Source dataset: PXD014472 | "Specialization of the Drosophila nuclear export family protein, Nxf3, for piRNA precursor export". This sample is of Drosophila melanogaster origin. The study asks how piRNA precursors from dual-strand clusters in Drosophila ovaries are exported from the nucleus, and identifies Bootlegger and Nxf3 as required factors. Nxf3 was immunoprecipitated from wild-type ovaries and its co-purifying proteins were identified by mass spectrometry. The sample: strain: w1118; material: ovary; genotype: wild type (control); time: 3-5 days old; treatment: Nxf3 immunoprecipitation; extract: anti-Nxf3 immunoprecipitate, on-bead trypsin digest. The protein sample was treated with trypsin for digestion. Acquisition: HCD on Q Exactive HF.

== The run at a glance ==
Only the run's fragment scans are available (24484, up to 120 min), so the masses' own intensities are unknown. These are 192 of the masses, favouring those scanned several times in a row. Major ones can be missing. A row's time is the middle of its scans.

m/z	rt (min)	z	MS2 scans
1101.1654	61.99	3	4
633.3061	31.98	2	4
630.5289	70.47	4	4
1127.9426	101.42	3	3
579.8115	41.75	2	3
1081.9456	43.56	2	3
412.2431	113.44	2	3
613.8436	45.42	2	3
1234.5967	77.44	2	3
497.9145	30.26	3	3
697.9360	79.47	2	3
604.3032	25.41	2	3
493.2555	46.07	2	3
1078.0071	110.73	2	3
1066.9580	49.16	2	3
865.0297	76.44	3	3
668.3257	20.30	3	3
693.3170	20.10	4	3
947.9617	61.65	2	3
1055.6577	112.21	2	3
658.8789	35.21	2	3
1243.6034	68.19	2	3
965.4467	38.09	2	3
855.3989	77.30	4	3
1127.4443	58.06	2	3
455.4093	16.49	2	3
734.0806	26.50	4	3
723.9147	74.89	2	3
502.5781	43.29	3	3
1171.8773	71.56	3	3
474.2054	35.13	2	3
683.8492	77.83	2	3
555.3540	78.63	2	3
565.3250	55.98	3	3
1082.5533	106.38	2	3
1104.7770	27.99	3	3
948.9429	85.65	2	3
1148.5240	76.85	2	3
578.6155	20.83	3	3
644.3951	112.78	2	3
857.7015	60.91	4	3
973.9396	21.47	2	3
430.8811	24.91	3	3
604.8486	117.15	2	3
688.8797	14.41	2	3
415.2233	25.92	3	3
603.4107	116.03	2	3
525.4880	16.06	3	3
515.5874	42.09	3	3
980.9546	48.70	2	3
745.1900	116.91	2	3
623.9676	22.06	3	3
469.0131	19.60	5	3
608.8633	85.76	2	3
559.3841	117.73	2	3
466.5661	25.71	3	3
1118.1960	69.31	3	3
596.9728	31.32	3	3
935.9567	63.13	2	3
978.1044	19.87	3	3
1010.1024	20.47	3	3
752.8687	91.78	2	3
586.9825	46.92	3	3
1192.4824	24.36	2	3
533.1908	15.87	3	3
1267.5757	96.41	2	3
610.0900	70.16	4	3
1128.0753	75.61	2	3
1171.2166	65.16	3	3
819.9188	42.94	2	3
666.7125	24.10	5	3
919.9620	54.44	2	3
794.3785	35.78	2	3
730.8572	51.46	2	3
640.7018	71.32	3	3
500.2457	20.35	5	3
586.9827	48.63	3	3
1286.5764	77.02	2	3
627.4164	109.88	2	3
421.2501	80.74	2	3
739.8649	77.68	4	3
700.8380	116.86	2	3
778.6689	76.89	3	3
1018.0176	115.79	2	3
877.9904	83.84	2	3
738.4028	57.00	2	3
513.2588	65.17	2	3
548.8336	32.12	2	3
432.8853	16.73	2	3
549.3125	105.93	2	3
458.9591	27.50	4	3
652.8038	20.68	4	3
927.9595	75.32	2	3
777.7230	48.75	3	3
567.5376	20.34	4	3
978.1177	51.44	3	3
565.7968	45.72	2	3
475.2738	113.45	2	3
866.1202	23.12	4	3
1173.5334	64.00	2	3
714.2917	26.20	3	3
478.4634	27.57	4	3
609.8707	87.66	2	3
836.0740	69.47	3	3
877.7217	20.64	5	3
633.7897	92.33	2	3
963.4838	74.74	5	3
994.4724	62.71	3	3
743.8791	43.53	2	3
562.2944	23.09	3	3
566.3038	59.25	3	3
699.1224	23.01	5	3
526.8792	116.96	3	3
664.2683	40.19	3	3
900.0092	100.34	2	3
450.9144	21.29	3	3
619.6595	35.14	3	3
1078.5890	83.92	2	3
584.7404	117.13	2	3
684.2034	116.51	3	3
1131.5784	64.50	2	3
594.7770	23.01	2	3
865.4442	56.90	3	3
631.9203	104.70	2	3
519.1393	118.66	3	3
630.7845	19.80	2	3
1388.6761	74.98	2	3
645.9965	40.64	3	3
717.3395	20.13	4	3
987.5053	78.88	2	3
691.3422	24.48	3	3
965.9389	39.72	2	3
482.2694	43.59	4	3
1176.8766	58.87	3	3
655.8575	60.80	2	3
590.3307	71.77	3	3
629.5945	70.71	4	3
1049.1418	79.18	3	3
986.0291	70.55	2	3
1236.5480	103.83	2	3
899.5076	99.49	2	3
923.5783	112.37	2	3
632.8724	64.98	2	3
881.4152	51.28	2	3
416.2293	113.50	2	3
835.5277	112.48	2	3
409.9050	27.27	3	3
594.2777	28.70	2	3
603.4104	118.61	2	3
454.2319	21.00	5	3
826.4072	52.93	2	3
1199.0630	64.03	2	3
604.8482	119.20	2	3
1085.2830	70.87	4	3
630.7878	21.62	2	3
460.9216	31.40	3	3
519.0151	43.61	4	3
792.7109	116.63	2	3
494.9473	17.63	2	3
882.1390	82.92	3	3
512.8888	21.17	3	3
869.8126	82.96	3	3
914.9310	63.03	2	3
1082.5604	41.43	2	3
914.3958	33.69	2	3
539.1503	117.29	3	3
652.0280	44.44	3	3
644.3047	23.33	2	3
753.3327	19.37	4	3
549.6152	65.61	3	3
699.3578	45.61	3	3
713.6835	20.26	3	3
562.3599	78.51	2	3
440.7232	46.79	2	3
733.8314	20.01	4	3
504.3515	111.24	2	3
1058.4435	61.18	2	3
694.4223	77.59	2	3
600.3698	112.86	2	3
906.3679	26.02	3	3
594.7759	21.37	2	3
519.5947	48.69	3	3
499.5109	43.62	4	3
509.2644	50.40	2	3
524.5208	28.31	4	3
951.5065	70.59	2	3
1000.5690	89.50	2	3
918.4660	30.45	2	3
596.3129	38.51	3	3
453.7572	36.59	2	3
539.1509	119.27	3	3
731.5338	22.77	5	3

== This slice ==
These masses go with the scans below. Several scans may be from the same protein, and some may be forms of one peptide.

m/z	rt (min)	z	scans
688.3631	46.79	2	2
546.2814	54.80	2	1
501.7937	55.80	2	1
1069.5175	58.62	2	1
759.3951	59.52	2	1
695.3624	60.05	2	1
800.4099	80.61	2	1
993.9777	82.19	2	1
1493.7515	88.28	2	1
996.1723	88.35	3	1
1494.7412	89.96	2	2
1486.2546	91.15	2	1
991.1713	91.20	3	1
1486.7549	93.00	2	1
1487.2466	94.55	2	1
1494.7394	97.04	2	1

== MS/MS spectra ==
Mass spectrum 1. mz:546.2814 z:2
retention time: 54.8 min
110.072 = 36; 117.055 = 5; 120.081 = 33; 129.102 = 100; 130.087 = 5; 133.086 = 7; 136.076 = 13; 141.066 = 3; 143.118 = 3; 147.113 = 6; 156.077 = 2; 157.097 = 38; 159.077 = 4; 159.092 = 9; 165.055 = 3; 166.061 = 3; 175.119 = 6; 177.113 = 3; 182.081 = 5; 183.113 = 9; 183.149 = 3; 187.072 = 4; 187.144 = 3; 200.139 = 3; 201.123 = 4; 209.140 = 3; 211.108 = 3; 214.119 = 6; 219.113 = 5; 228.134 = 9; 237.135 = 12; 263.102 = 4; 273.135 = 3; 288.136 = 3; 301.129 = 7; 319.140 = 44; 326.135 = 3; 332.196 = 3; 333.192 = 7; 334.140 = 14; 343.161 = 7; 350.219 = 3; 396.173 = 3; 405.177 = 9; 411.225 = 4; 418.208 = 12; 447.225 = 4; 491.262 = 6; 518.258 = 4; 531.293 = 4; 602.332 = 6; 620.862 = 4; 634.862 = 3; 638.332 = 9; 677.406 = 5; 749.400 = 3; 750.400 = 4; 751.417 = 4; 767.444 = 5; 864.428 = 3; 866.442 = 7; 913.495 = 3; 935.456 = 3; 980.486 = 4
ID: GVADFAIVHY [99%]
Protein: Myosin heavy chain, non-muscle (zip, Q99323)
Peak identities: y1 at 182.081, y2 at 319.140, y3 at 418.208, y4 at 531.293, y5 at 602.332, y6 at 749.400, y7 at 864.428, y8 at 935.456, b2 at 157.097, b3 at 228.134, b4 at 343.161, y2-H2O at 301.129, a2 at 129.102, a3 at 200.139, internal-AD-CO at 159.077, internal-AD at 187.072, internal-VH-CO at 209.140, internal-FA at 219.113, internal-VH at 237.135, internal-DF at 263.102, internal-FAI at 332.196, internal-ADF at 334.140, internal-IVH at 350.219, internal-ADFA at 405.177, internal-DFAI at 447.225, imm. H at 110.072, imm. F at 120.081, imm. Y at 136.076

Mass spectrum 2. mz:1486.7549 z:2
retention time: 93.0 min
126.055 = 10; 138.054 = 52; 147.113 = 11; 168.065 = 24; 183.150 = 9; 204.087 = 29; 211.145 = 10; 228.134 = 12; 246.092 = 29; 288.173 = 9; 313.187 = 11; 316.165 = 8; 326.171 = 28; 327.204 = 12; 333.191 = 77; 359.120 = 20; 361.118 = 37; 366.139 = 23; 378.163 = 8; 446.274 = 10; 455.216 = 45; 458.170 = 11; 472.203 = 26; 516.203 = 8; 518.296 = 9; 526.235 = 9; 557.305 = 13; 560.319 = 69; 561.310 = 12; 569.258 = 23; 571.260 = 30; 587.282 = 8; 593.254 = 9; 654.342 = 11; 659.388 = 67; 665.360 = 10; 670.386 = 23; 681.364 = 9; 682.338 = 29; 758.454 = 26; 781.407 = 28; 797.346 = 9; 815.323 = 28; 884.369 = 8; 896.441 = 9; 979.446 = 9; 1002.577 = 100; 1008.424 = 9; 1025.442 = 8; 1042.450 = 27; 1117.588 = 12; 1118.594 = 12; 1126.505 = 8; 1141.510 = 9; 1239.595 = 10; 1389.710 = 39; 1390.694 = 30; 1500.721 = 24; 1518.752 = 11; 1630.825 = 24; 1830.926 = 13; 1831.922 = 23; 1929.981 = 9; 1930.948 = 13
ID: NMDPLN(+0.98)ENIVSLLQGSQDPFVVNIWK at M+1 [70%]; else NMDPLN(+0.98)ENIVSLLQ(+0.98)GSQDPFVVNIWK [10%]
Protein: Myosin heavy chain, non-muscle (zip, Q99323)
Peak identities, assuming the first: y1 at 147.113, y2 at 333.191, y3 at 446.274, y4 at 560.319, y5 at 659.388, y6 at 758.454, y8 at 1002.577, y9 at 1117.588, y12 at 1389.710, b2 at 246.092, b3 at 361.118, b4 at 458.170, b5 at 571.260, b7 at 815.323, b9 at 1042.450, b10 at 1141.510, y2-NH3 at 316.165, internal-PL-CO at 183.150, internal-PL at 211.145, internal-NI at 228.134, internal-VVN at 313.187, internal-DPL at 326.171, internal-NIV at 327.204, internal-N(+0.98)EN at 359.120, internal-PLN(+0.98)E at 455.216, internal-LN(+0.98)EN at 472.203, internal-PFVVN at 557.305, internal-PLN(+0.98)EN at 569.258, internal-PLN(+0.98)ENI at 682.338, y9 isotope at 1118.594

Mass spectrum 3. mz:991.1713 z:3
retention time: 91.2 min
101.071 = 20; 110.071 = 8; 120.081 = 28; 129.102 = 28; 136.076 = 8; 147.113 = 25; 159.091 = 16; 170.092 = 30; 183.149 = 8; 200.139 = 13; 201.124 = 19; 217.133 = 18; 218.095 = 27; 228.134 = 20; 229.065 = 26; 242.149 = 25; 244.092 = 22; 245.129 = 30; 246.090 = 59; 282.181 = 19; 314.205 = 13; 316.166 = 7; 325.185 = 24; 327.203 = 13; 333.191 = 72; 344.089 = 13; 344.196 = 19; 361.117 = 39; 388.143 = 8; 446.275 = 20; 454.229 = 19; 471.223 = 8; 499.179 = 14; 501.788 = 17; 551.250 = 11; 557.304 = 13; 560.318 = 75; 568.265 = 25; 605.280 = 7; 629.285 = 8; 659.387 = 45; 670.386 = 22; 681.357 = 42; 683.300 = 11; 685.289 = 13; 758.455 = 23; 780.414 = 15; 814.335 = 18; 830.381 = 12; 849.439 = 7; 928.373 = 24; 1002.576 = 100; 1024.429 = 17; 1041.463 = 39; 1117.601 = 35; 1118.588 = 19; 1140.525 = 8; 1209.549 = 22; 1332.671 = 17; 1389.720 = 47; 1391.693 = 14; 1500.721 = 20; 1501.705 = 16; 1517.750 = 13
ID: NMDPLNENIVSLLQGSQDPFVVNIWK at M+1 [95%]
Protein: Myosin heavy chain, non-muscle (zip, Q99323)
Peak identities: y1 at 147.113, y2 at 333.191, y3 at 446.275, y4 at 560.318, y5 at 659.387, y6 at 758.455, y8 at 1002.576, y8++ at 501.788, y9 at 1117.601, y12 at 1389.720, b2 at 246.090, b3 at 361.117, b6 at 685.289, b7 at 814.335, b8 at 928.373, b9 at 1041.463, b10 at 1140.525, y1-H2O at 129.102, y2-NH3 at 316.166, b2-NH3 at 229.065, b3-NH3 at 344.089, b9-NH3 at 1024.429, b11-H2O at 1209.549, a2 at 218.095, internal-LN-CO at 200.139, internal-SL at 201.124, internal-PF-CO at 217.133, internal-LN at 228.134, internal-LQ at 242.149, internal-NE at 244.092, internal-PF at 245.129, internal-SLL at 314.205, internal-PLN at 325.185, internal-NIV at 327.203, internal-PFV at 344.196, internal-GSQD at 388.143, internal-PLNE at 454.229, internal-PFVVN at 557.304, internal-PFVVNI at 670.386, internal-PLNENI at 681.357, imm. Q at 101.071, imm. F at 120.081, imm. W at 159.091

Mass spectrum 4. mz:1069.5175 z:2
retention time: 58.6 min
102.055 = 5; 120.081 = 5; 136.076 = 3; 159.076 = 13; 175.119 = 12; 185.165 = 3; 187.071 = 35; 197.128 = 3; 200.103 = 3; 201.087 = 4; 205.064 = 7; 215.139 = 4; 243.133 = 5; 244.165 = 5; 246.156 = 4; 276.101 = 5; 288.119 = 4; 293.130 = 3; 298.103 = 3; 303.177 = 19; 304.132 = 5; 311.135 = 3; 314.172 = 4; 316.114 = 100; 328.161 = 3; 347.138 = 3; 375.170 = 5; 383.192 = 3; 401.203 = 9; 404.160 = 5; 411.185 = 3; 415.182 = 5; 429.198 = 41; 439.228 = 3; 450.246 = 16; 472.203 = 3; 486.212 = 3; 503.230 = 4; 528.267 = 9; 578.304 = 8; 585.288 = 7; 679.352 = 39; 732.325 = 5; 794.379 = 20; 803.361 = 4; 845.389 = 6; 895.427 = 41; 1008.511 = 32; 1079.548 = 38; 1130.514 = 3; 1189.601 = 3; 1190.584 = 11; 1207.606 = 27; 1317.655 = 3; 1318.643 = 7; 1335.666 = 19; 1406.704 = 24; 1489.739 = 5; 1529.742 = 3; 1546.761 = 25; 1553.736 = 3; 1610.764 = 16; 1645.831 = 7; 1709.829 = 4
ID: DAEIVGM(+15.99)AQQALTDTQFGAR [99%]
Protein: Myosin heavy chain, non-muscle (zip, Q99323)
Peak identities: y1 at 175.119, y2 at 246.156, y3 at 303.177, y4 at 450.246, y5 at 578.304, y6 at 679.352, y7 at 794.379, y8 at 895.427, y9 at 1008.511, y10 at 1079.548, y11 at 1207.606, y12 at 1335.666, y13 at 1406.704, y14 at 1553.736, y15 at 1610.764, y16 at 1709.829, b2 at 187.071, b3 at 316.114, b4 at 429.198, b5 at 528.267, b6 at 585.288, b7 at 732.325, b8 at 803.361, b11 at 1130.514, y11-H2O at 1189.601, y11-NH3 at 1190.584, y12-H2O at 1317.655, y12-NH3 at 1318.643, y14-CH4SO at 1489.739, y15-CH4SO at 1546.761, y16-CH4SO at 1645.831, b3-H2O at 298.103, b4-H2O at 411.185, a2 at 159.076, a3 at 288.119, a4 at 401.203, internal-LT-H2O at 197.128, internal-AQ at 200.103, internal-AE at 201.087, internal-GM(+15.99) at 205.064, internal-LT at 215.139, internal-EI at 243.133, internal-GM(+15.99)A at 276.101, internal-VGM(+15.99) at 304.132, internal-AEI at 314.172, internal-AQQ at 328.161, internal-M(+15.99)AQ at 347.138, internal-VGM(+15.99)A at 375.170, internal-GM(+15.99)AQ at 404.160, imm. E at 102.055, imm. F at 120.081

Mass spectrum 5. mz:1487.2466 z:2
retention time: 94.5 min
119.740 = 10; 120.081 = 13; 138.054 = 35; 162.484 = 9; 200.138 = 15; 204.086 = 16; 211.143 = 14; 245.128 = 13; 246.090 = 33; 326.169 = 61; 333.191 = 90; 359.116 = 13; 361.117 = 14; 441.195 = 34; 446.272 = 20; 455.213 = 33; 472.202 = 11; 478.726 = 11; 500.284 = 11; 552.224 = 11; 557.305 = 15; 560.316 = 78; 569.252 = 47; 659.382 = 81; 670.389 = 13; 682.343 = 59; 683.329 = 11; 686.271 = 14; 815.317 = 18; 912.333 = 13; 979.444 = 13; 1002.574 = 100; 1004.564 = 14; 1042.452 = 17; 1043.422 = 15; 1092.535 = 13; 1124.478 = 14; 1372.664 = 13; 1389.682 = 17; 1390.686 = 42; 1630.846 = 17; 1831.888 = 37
ID: NMDPLN(+0.98)ENIVSLLQGSQDPFVVNIWK at M+2 [90%]
Protein: Myosin heavy chain, non-muscle (zip, Q99323)
Peak identities: y2 at 333.191, y3 at 446.272, y4 at 560.316, y5 at 659.382, y8 at 1002.574, y14 at 1630.846, b2 at 246.090, b3 at 361.117, b6 at 686.271, b7 at 815.317, b9 at 1042.452, y12-NH3 at 1372.664, b8-NH3 at 912.333, b10-NH3 at 1124.478, internal-PL at 211.143, internal-PF at 245.128, internal-DPL at 326.169, internal-N(+0.98)EN at 359.116, internal-DPLN(+0.98) at 441.195, internal-PLN(+0.98)E at 455.213, internal-LN(+0.98)EN at 472.202, internal-PFVVN at 557.305, internal-PLN(+0.98)EN at 569.252, internal-PFVVNI at 670.389, imm. F at 120.081

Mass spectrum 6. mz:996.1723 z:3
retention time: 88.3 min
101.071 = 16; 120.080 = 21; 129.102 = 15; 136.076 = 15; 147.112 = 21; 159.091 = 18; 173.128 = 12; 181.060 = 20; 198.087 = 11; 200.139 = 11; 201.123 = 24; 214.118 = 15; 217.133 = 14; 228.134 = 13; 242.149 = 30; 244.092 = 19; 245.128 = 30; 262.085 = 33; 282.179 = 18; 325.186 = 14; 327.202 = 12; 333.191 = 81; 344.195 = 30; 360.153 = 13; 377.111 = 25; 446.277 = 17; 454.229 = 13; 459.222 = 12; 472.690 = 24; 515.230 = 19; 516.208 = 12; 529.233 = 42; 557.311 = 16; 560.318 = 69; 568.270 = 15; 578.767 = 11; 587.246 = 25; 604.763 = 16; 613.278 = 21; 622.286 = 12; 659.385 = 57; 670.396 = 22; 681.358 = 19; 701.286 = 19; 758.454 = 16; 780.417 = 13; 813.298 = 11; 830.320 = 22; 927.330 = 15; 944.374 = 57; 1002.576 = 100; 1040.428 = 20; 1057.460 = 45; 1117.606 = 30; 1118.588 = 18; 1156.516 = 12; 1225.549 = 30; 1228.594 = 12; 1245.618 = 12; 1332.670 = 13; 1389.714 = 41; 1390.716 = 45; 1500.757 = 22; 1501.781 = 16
ID: NM(+15.99)DPLNENIVSLLQGSQDPFVVNIWK [99%]
Protein: Myosin heavy chain, non-muscle (zip, Q99323)
Peak identities: y1 at 147.112, y2 at 333.191, y3 at 446.277, y4 at 560.318, y5 at 659.385, y6 at 758.454, y8 at 1002.576, y9 at 1117.606, y12 at 1389.714, b2 at 262.085, b3 at 377.111, b5 at 587.246, b6 at 701.286, b8 at 944.374, b9 at 1057.460, b10 at 1156.516, y1-H2O at 129.102, y13-NH3 at 1500.757, b2-CH4SO at 198.087, b7-NH3 at 813.298, b9-NH3 at 1040.428, b11-H2O at 1225.549, internal-SL-CO at 173.128, internal-LN-CO at 200.139, internal-SL at 201.123, internal-VN at 214.118, internal-PF-CO at 217.133, internal-LN at 228.134, internal-LQ at 242.149, internal-NE at 244.092, internal-PF at 245.128, internal-PLN at 325.186, internal-NIV at 327.202, internal-PFV at 344.195, internal-DPF at 360.153, internal-PLNE at 454.229, internal-DPFV at 459.222, internal-PLNEN at 568.270, internal-PLNENI at 681.358, imm. Q at 101.071, imm. F at 120.080, imm. W at 159.091, y12 isotope at 1390.716

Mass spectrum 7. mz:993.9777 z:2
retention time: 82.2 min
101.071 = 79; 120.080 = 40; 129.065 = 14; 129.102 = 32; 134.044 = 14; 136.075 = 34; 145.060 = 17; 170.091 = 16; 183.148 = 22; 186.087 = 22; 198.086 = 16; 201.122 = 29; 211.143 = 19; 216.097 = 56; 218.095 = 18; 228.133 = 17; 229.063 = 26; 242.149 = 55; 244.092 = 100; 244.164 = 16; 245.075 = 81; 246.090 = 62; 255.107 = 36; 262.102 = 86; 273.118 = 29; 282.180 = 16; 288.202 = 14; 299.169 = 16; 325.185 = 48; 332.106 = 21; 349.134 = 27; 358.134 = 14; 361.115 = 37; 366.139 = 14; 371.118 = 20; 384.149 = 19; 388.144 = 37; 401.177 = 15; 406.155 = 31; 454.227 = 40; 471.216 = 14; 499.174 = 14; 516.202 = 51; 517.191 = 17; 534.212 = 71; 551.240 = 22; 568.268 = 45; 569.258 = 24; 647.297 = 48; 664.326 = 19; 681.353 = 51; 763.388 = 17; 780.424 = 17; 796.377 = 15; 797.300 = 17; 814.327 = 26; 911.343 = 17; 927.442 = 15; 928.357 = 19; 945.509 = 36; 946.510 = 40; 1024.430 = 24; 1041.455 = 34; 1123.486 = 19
ID: NMDPLNENIVSLLQGSQD [99%]
Protein: Myosin heavy chain, non-muscle (zip, Q99323)
Peak identities: y1 at 134.044, y2 at 262.102, y3 at 349.134, y4 at 406.155, y5 at 534.212, y6 at 647.297, b2 at 246.090, b3 at 361.115, b7 at 814.327, b9 at 1041.455, y2-H2O at 244.092, y2-NH3 at 245.075, y3-NH3 at 332.106, y4-H2O at 388.144, y5-H2O at 516.202, y5-NH3 at 517.191, b2-NH3 at 229.063, b8-NH3 at 911.343, b9-NH3 at 1024.430, a2 at 218.095, internal-GS at 145.060, internal-PL-CO at 183.148, internal-QG at 186.087, internal-SQ-H2O at 198.086, internal-SL at 201.122, internal-PL at 211.143, internal-SQ at 216.097, internal-LN at 228.133, internal-LQ at 242.149, internal-QGS-H2O at 255.107, internal-QGS at 273.118, internal-LQG at 299.169, internal-PLN at 325.185, internal-NEN at 358.134, internal-QGSQ at 401.177, internal-PLNE at 454.227, internal-LNEN at 471.216, internal-PLNEN at 568.268, internal-PLNENI at 681.353, imm. Q at 101.071

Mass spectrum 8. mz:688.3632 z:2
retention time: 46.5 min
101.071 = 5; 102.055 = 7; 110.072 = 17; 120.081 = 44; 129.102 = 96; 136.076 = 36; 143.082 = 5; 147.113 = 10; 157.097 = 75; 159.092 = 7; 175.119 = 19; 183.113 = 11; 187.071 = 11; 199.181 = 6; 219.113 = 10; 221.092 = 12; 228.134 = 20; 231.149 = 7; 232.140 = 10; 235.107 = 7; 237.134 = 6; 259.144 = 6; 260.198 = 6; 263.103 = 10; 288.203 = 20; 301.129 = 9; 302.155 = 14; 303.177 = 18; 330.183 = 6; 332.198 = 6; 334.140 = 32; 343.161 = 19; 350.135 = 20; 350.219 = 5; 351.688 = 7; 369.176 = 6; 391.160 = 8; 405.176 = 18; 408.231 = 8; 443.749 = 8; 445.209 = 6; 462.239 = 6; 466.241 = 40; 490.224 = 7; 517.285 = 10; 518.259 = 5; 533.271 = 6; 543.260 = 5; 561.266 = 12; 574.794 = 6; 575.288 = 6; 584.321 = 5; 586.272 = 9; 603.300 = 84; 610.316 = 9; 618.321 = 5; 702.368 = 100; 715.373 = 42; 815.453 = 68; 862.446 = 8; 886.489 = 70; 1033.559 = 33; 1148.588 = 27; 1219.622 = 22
Compared with scan 1, this peptide measures about 284.16 Da heavier. Recurring here: scan 1's b2, b3 and b4. Shifted by that mass: scan 1's y1 to 466.241 (y4 here), y2 to 603.300 (y5 here), y3 to 702.368 (y6 here), y4 to 815.453 (y7 here), y5 to 886.489 (y8 here).
ID: GVADFAIVHYAGR [99%]
Protein: Myosin heavy chain, non-muscle (zip, Q99323)
Peak identities: y1 at 175.119, y2 at 232.140, y3 at 303.177, y4 at 466.241, y5 at 603.300, y6 at 702.368, y6++ at 351.688, y7 at 815.453, y7++ at 408.231, y8 at 886.489, y8++ at 443.749, y9 at 1033.559, y9++ at 517.285, y10 at 1148.588, y10++ at 574.794, y11 at 1219.622, y11++ at 610.316, b2 at 157.097, b3 at 228.134, b4 at 343.161, b6 at 561.266, y5-NH3 at 586.272, b6-H2O at 543.260, a2 at 129.102, a6 at 533.271, internal-AD at 187.071, internal-FA at 219.113, internal-YA at 235.107, internal-VH at 237.134, internal-DF at 263.103, internal-HY at 301.129, internal-FAI at 332.198, internal-ADF at 334.140, internal-IVH at 350.219, internal-ADFA at 405.176, imm. H at 110.072, imm. F at 120.081, imm. Y at 136.076

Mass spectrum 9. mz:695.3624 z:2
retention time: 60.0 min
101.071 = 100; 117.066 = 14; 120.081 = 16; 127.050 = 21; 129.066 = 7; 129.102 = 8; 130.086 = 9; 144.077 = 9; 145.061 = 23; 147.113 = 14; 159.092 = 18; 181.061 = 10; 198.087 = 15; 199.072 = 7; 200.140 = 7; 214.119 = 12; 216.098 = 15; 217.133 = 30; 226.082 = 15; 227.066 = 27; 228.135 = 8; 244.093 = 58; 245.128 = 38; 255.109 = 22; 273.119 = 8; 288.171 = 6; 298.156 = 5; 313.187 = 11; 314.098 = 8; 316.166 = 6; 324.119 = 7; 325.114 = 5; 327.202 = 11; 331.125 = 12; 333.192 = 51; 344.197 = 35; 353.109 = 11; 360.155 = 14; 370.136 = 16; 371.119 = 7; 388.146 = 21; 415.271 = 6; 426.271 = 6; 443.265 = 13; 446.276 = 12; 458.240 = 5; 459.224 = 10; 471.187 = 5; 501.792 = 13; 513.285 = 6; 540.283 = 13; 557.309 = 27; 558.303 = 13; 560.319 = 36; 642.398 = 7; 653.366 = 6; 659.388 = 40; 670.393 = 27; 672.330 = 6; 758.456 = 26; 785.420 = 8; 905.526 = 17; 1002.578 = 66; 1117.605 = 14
Compared with scan 6, this peptide measures about 1596.78 Da lighter. Recurring here: that scan's y1, y2, y3, y4, y5, y6, y8 and y9.
ID: GSQDPFVVNIWK [99%]
Protein: Myosin heavy chain, non-muscle (zip, Q99323)
Peak identities: y1 at 147.113, y2 at 333.192, y3 at 446.276, y4 at 560.319, y5 at 659.388, y6 at 758.456, y7 at 905.526, y8 at 1002.578, y8++ at 501.792, y9 at 1117.605, b2 at 145.061, b3 at 273.119, b4 at 388.146, y1-H2O at 129.102, y1-NH3 at 130.086, y2-NH3 at 316.166, b2-H2O at 127.050, b3-H2O at 255.109, b4-H2O at 370.136, b4-NH3 at 371.119, a2 at 117.066, internal-SQ-H2O at 198.087, internal-NI-CO at 200.140, internal-VN at 214.119, internal-SQ at 216.098, internal-PF-CO at 217.133, internal-NI at 228.135, internal-QD at 244.093, internal-PF at 245.128, internal-VVN at 313.187, internal-VNI at 327.202, internal-SQD at 331.125, internal-PFV at 344.197, internal-DPF at 360.155, internal-VVNI at 426.271, internal-PFVV at 443.265, internal-DPFV at 459.224, internal-VNIW at 513.285, internal-PFVVN at 557.309, internal-PFVVNI at 670.393, imm. Q at 101.071, imm. F at 120.081, imm. W at 159.092

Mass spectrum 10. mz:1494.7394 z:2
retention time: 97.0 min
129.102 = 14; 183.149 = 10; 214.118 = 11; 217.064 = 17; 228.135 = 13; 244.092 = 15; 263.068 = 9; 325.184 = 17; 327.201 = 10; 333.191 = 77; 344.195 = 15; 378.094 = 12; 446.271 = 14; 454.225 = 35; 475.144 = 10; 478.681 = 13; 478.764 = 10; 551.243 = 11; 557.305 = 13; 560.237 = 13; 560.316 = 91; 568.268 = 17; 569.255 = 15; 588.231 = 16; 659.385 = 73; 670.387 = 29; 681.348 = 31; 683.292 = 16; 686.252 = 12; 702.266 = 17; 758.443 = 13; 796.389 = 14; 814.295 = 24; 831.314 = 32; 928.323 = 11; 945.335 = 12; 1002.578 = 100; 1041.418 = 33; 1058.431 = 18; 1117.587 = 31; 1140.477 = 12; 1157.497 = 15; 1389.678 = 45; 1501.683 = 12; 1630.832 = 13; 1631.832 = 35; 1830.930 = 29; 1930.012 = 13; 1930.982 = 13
ID: N(+0.98)M(+15.99)DPLNENIVSLLQ(+0.98)GSQDPFVVNIWK [35%]; else N(+0.98)M(+15.99)DPLNENIVSLLQGSQ(+0.98)DPFVVNIWK [35%]; else N(+0.98)M(+15.99)DPLNENIVSLLQGSQDPFVVNIWK at M+1 [25%]
Protein: Myosin heavy chain, non-muscle (zip, Q99323)
Peak identities, assuming the first: y2 at 333.191, y3 at 446.271, y4 at 560.316, y5 at 659.385, y6 at 758.443, y8 at 1002.578, y9 at 1117.587, y14 at 1631.832, y17 at 1930.982, b2 at 263.068, b3 at 378.094, b4 at 475.144, b5 at 588.231, b6 at 702.266, b7 at 831.314, b9 at 1058.431, b10 at 1157.497, y1-H2O at 129.102, b7-NH3 at 814.295, b8-NH3 at 928.323, b9-NH3 at 1041.418, b10-NH3 at 1140.477, a5 at 560.237, internal-VN at 214.118, internal-LN at 228.135, internal-NE at 244.092, internal-PLN at 325.184, internal-NIV at 327.201, internal-PFV at 344.195, internal-PLNE at 454.225, internal-PFVVN at 557.305, internal-PLNEN at 568.268, internal-PFVVNI at 670.387, internal-PLNENI at 681.348

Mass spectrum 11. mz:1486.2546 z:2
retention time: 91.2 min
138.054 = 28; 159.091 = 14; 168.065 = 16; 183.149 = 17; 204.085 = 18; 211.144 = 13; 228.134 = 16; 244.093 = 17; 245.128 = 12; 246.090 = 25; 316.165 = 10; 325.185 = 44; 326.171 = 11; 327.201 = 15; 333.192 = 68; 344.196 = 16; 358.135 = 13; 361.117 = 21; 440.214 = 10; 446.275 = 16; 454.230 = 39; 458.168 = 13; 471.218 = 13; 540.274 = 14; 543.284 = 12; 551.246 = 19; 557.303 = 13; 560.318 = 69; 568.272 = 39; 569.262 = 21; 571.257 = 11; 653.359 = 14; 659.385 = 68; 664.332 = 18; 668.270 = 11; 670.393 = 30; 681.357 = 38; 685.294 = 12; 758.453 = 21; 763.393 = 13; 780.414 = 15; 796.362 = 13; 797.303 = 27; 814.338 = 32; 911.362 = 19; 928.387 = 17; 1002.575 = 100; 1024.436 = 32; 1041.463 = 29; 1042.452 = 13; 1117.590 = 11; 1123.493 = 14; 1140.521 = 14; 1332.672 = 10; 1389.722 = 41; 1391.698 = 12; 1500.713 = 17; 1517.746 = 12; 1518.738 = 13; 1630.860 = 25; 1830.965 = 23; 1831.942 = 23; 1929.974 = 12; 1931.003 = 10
ID: NMDPLNENIVSLLQGSQDPFVVNIWK at M+1 [80%]; else NMDPLNENIVSLLQ(+0.98)GSQDPFVVNIWK [5%]
Protein: Myosin heavy chain, non-muscle (zip, Q99323)
Peak identities, assuming the first: y2 at 333.192, y3 at 446.275, y4 at 560.318, y5 at 659.385, y6 at 758.453, y8 at 1002.575, y9 at 1117.590, y11 at 1332.672, y12 at 1389.722, y14 at 1630.860, y16 at 1830.965, b2 at 246.090, b3 at 361.117, b4 at 458.168, b5 at 571.257, b6 at 685.294, b7 at 814.338, b8 at 928.387, b9 at 1041.463, b10 at 1140.521, y2-NH3 at 316.165, y4-NH3 at 543.284, b6-NH3 at 668.270, b7-NH3 at 797.303, b8-NH3 at 911.362, b9-NH3 at 1024.436, b10-NH3 at 1123.493, internal-PL-CO at 183.149, internal-PL at 211.144, internal-LN at 228.134, internal-NE at 244.093, internal-PF at 245.128, internal-PLN at 325.185, internal-DPL at 326.171, internal-NIV at 327.201, internal-PFV at 344.196, internal-NEN at 358.135, internal-DPLN at 440.214, internal-PLNE at 454.230, internal-LNEN at 471.218, internal-PFVVN at 557.303, internal-PLNEN at 568.272, internal-PFVVNI at 670.393, internal-PLNENI at 681.357, imm. W at 159.091

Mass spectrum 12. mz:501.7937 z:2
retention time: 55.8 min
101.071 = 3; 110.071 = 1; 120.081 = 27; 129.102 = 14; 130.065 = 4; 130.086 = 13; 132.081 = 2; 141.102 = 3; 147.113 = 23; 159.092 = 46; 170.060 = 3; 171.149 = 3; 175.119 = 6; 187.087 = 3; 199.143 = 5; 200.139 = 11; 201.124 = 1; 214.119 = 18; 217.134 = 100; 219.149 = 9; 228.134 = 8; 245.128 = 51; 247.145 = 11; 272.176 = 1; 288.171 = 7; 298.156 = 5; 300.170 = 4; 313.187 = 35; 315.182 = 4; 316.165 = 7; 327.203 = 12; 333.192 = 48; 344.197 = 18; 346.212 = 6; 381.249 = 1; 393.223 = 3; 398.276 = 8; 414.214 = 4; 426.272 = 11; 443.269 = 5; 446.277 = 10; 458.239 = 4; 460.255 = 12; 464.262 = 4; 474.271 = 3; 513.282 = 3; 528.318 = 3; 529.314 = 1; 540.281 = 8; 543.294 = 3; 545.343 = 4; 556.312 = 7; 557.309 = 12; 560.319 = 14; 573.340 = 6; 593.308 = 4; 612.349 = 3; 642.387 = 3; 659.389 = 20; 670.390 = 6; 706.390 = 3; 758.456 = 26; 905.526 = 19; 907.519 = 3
Against scan 9, the neutral mass is about 387.14 Da lighter. The peaks in common include scan 9's y1, y2, y3, y4, y5, y6 and y7.
ID: PFVVNIWK [99%]
Protein: Myosin heavy chain, non-muscle (zip, Q99323)
Peak identities: y1 at 147.113, y2 at 333.192, y3 at 446.277, y4 at 560.319, y5 at 659.389, y6 at 758.456, y7 at 905.526, b2 at 245.128, b3 at 344.197, b4 at 443.269, b5 at 557.309, b6 at 670.390, y1-H2O at 129.102, y1-NH3 at 130.086, y2-H2O at 315.182, y2-NH3 at 316.165, y4-NH3 at 543.294, b5-NH3 at 540.281, a2 at 217.134, a5 at 529.314, internal-VV-CO at 171.149, internal-VV at 199.143, internal-NI-CO at 200.139, internal-VN at 214.119, internal-FV-CO at 219.149, internal-NI at 228.134, internal-FV at 247.145, internal-IW-CO at 272.176, internal-IW at 300.170, internal-VVN at 313.187, internal-VNI at 327.203, internal-FVV at 346.212, internal-NIW at 414.214, internal-VVNI at 426.272, internal-FVVN at 460.255, internal-VNIW at 513.282, imm. F at 120.081, imm. W at 159.092

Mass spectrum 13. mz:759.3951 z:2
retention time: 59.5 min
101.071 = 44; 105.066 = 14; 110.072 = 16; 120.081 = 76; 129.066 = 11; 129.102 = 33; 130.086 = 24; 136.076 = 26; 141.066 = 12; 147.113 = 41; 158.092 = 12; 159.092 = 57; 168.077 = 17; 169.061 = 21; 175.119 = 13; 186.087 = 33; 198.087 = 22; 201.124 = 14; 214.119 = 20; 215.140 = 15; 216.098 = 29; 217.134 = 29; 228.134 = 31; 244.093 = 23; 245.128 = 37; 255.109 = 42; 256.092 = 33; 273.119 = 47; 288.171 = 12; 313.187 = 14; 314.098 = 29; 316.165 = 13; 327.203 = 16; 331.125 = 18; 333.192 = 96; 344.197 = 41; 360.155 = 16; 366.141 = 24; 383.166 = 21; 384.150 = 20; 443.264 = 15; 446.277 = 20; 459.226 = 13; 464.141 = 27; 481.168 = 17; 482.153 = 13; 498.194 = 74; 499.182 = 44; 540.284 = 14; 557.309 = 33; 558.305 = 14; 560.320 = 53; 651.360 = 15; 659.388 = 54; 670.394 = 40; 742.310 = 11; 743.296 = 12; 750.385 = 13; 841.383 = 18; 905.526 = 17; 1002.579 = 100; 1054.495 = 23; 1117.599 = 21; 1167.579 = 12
Compared with scan 9, this peptide measures about 128.07 Da heavier. Shared peaks include that scan's y1, y2, y3, y4, y5, y7, y8 and y9. Shifted by that mass: scan 9's b2 to 273.119 (b3 here).
ID: QGSQDPFVVNIWK [99%]
Protein: Myosin heavy chain, non-muscle (zip, Q99323)
Peak identities: y1 at 147.113, y2 at 333.192, y3 at 446.277, y4 at 560.320, y5 at 659.388, y7 at 905.526, y8 at 1002.579, y9 at 1117.599, b2 at 186.087, b3 at 273.119, y1-H2O at 129.102, y1-NH3 at 130.086, y2-NH3 at 316.165, b2-H2O at 168.077, b2-NH3 at 169.061, b3-H2O at 255.109, b3-NH3 at 256.092, b4-H2O at 383.166, b4-NH3 at 384.150, b5-H2O at 498.194, b5-NH3 at 499.182, b7-H2O at 742.310, b7-NH3 at 743.296, b8-H2O at 841.383, b10-H2O at 1054.495, b11-H2O at 1167.579, a1 at 101.071, a2 at 158.092, parent-H2O++ at 750.385, internal-SQ-H2O at 198.087, internal-VN at 214.119, internal-SQ at 216.098, internal-PF-CO at 217.134, internal-NI at 228.134, internal-QD at 244.093, internal-PF at 245.128, internal-VVN at 313.187, internal-VNI at 327.203, internal-SQD at 331.125, internal-PFV at 344.197, internal-DPF at 360.155, internal-PFVV at 443.264, internal-DPFV at 459.226, internal-PFVVN at 557.309, internal-PFVVNI at 670.394, imm. F at 120.081, imm. W at 159.092

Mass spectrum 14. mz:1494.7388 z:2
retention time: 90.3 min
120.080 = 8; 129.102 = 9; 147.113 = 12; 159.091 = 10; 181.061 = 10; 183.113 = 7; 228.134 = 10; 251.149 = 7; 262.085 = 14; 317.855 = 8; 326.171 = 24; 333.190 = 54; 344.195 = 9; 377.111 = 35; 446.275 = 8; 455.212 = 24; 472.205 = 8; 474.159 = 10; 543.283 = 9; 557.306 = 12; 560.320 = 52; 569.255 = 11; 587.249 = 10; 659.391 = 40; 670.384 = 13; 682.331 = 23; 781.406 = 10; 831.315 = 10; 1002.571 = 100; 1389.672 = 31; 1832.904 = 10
Relative to scan 6, the neutral mass is about 1.97 Da heavier. Shared peaks include that scan's b3, b5, y1, y2, y3, y4, y5 and y8.
ID: NM(+15.99)DPLN(+0.98)EN(+0.98)IVSLLQGSQDPFVVNIWK [55%]; else NM(+15.99)DPLN(+0.98)ENIVSLLQ(+0.98)GSQDPFVVNIWK [10%]; else NM(+15.99)DPLN(+0.98)ENIVSLLQGSQ(+0.98)DPFVVNIWK [10%]; else NM(+15.99)DPLN(+0.98)ENIVSLLQGSQDPFVVNIWK at M+1 [5%]
Protein: Myosin heavy chain, non-muscle (zip, Q99323), if the peptide is right
Peak identities, assuming the first: y1 at 147.113, y2 at 333.190, y3 at 446.275, y4 at 560.320, y5 at 659.391, y8 at 1002.571, b2 at 262.085, b3 at 377.111, b4 at 474.159, b5 at 587.249, b7 at 831.315, y1-H2O at 129.102, y4-NH3 at 543.283, internal-NI at 228.134, internal-DPL at 326.171, internal-PFV at 344.195, internal-PLN(+0.98)E at 455.212, internal-PFVVN at 557.306, imm. F at 120.080, imm. W at 159.091

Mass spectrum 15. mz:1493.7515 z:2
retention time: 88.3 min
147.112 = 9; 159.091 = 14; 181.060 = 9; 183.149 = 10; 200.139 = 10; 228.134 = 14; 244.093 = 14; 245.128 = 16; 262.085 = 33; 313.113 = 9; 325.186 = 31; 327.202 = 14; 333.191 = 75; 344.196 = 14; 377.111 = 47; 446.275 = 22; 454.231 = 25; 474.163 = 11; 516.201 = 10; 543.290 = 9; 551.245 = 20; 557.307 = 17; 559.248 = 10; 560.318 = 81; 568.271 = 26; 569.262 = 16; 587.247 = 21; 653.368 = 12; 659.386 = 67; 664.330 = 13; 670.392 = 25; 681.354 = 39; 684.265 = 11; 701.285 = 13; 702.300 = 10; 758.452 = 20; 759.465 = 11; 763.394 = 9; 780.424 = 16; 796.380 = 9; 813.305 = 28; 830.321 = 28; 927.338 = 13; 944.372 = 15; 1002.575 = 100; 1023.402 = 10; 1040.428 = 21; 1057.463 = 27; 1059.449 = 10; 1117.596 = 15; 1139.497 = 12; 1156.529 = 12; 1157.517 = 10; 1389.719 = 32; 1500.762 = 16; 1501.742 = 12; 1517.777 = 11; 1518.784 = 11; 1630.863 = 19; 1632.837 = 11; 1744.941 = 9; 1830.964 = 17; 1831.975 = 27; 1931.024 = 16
The same neutral mass as scan 6, in a different charge state and at about the same time. Shared peaks include that scan's y2, y3, y4, y5, y6, y8, y9 and y12.
ID: NM(+15.99)DPLNENIVSLLQGSQDPFVVNIWK [99%]
Protein: Myosin heavy chain, non-muscle (zip, Q99323)
Peak identities: y1 at 147.112, y2 at 333.191, y3 at 446.275, y4 at 560.318, y5 at 659.386, y6 at 758.452, y8 at 1002.575, y9 at 1117.596, y12 at 1389.719, y13 at 1517.777, y14 at 1630.863, y16 at 1830.964, b2 at 262.085, b3 at 377.111, b4 at 474.163, b5 at 587.247, b6 at 701.285, b8 at 944.372, b9 at 1057.463, b10 at 1156.529, y4-NH3 at 543.290, b3-CH4SO at 313.113, b6-NH3 at 684.265, b7-NH3 at 813.305, b8-NH3 at 927.338, b9-NH3 at 1040.428, b10-NH3 at 1139.497, internal-LN-CO at 200.139, internal-LN at 228.134, internal-NE at 244.093, internal-PF at 245.128, internal-PLN at 325.186, internal-NIV at 327.202, internal-PFV at 344.196, internal-PLNE at 454.231, internal-PFVVN at 557.307, internal-PLNEN at 568.271, internal-PFVVNI at 670.392, internal-PLNENI at 681.354, imm. W at 159.091, y13 isotope at 1518.784, y16 isotope at 1831.975

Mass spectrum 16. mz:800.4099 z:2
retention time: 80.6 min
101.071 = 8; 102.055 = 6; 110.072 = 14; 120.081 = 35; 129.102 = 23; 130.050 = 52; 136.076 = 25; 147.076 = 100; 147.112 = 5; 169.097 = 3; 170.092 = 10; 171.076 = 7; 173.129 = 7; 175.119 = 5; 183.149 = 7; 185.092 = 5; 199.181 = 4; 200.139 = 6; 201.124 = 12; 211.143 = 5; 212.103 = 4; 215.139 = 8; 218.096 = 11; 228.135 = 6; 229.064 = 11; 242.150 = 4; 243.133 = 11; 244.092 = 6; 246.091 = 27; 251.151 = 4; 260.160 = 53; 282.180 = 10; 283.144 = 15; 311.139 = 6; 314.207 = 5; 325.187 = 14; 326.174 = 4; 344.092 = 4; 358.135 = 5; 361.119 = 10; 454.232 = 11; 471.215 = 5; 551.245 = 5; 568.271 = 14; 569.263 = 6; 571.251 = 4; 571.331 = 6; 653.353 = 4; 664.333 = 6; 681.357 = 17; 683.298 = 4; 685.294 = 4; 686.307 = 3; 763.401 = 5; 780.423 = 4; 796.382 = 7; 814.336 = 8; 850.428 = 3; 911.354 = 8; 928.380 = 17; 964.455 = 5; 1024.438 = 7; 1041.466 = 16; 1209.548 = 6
Relative to scan 7, this peptide measures about 387.14 Da lighter. Recurring here: scan 7's b2, b3, b7 and b9. Moved by the same mass: that scan's y5 to 147.076 (y1 here), y6 to 260.160 (y2 here).
ID: NMDPLNENIVSLLQ [99%]
Protein: Myosin heavy chain, non-muscle (zip, Q99323)
Peak identities: y1 at 147.076, y2 at 260.160, b2 at 246.091, b3 at 361.119, b5 at 571.251, b6 at 685.294, b7 at 814.336, b8 at 928.380, b9 at 1041.466, y1-NH3 at 130.050, y2-H2O at 242.150, y2-NH3 at 243.133, b2-NH3 at 229.064, b3-NH3 at 344.092, b8-NH3 at 911.354, b9-NH3 at 1024.438, b11-H2O at 1209.548, a2 at 218.096, internal-SL-CO at 173.129, internal-PL-CO at 183.149, internal-LN-CO at 200.139, internal-SL at 201.124, internal-PL at 211.143, internal-LN at 228.135, internal-NE at 244.092, internal-SLL at 314.207, internal-PLN at 325.187, internal-DPL at 326.174, internal-NEN at 358.135, internal-PLNE at 454.232, internal-PLNEN at 568.271, internal-PLNENI at 681.357, imm. Q at 101.071, imm. E at 102.055

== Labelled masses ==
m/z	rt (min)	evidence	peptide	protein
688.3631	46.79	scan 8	GVADFAIVHYAGR	zip
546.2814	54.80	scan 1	GVADFAIVHY	zip
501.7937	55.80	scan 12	PFVVNIWK	zip
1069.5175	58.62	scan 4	DAEIVGM(+15.99)AQQALTDTQFGAR	zip
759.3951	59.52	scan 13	QGSQDPFVVNIWK	zip
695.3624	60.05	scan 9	GSQDPFVVNIWK	zip
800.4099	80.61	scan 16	NMDPLNENIVSLLQ	zip
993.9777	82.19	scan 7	NMDPLNENIVSLLQGSQD	zip
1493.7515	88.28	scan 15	NM(+15.99)DPLNENIVSLLQGSQDPFVVNIWK	zip
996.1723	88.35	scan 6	NM(+15.99)DPLNENIVSLLQGSQDPFVVNIWK	zip
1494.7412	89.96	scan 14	NM(+15.99)DPLN(+0.98)EN(+0.98)IVSLLQGSQDPFVVNIWK (uncertain)	zip, if the peptide is right
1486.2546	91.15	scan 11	NMDPLNENIVSLLQGSQDPFVVNIWK at M+1 (uncertain)	zip
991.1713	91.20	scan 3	NMDPLNENIVSLLQGSQDPFVVNIWK at M+1	zip
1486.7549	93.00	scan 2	NMDPLN(+0.98)ENIVSLLQGSQDPFVVNIWK at M+1 (uncertain)	zip
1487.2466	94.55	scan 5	NMDPLN(+0.98)ENIVSLLQGSQDPFVVNIWK at M+2	zip
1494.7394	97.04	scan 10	N(+0.98)M(+15.99)DPLNENIVSLLQ(+0.98)GSQDPFVVNIWK (modification uncertain)	zip

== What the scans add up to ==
- Scans 1, 2, 3, 4, 5, 6, 7, 8, 9, 10, 11, 12, 13, 15 and 16: 9 peptides of Myosin heavy chain, non-muscle (zip, Q99323). These scans cover residues 659-671 and 683-728 of its 2057 residues. Scan 14 may belong here too.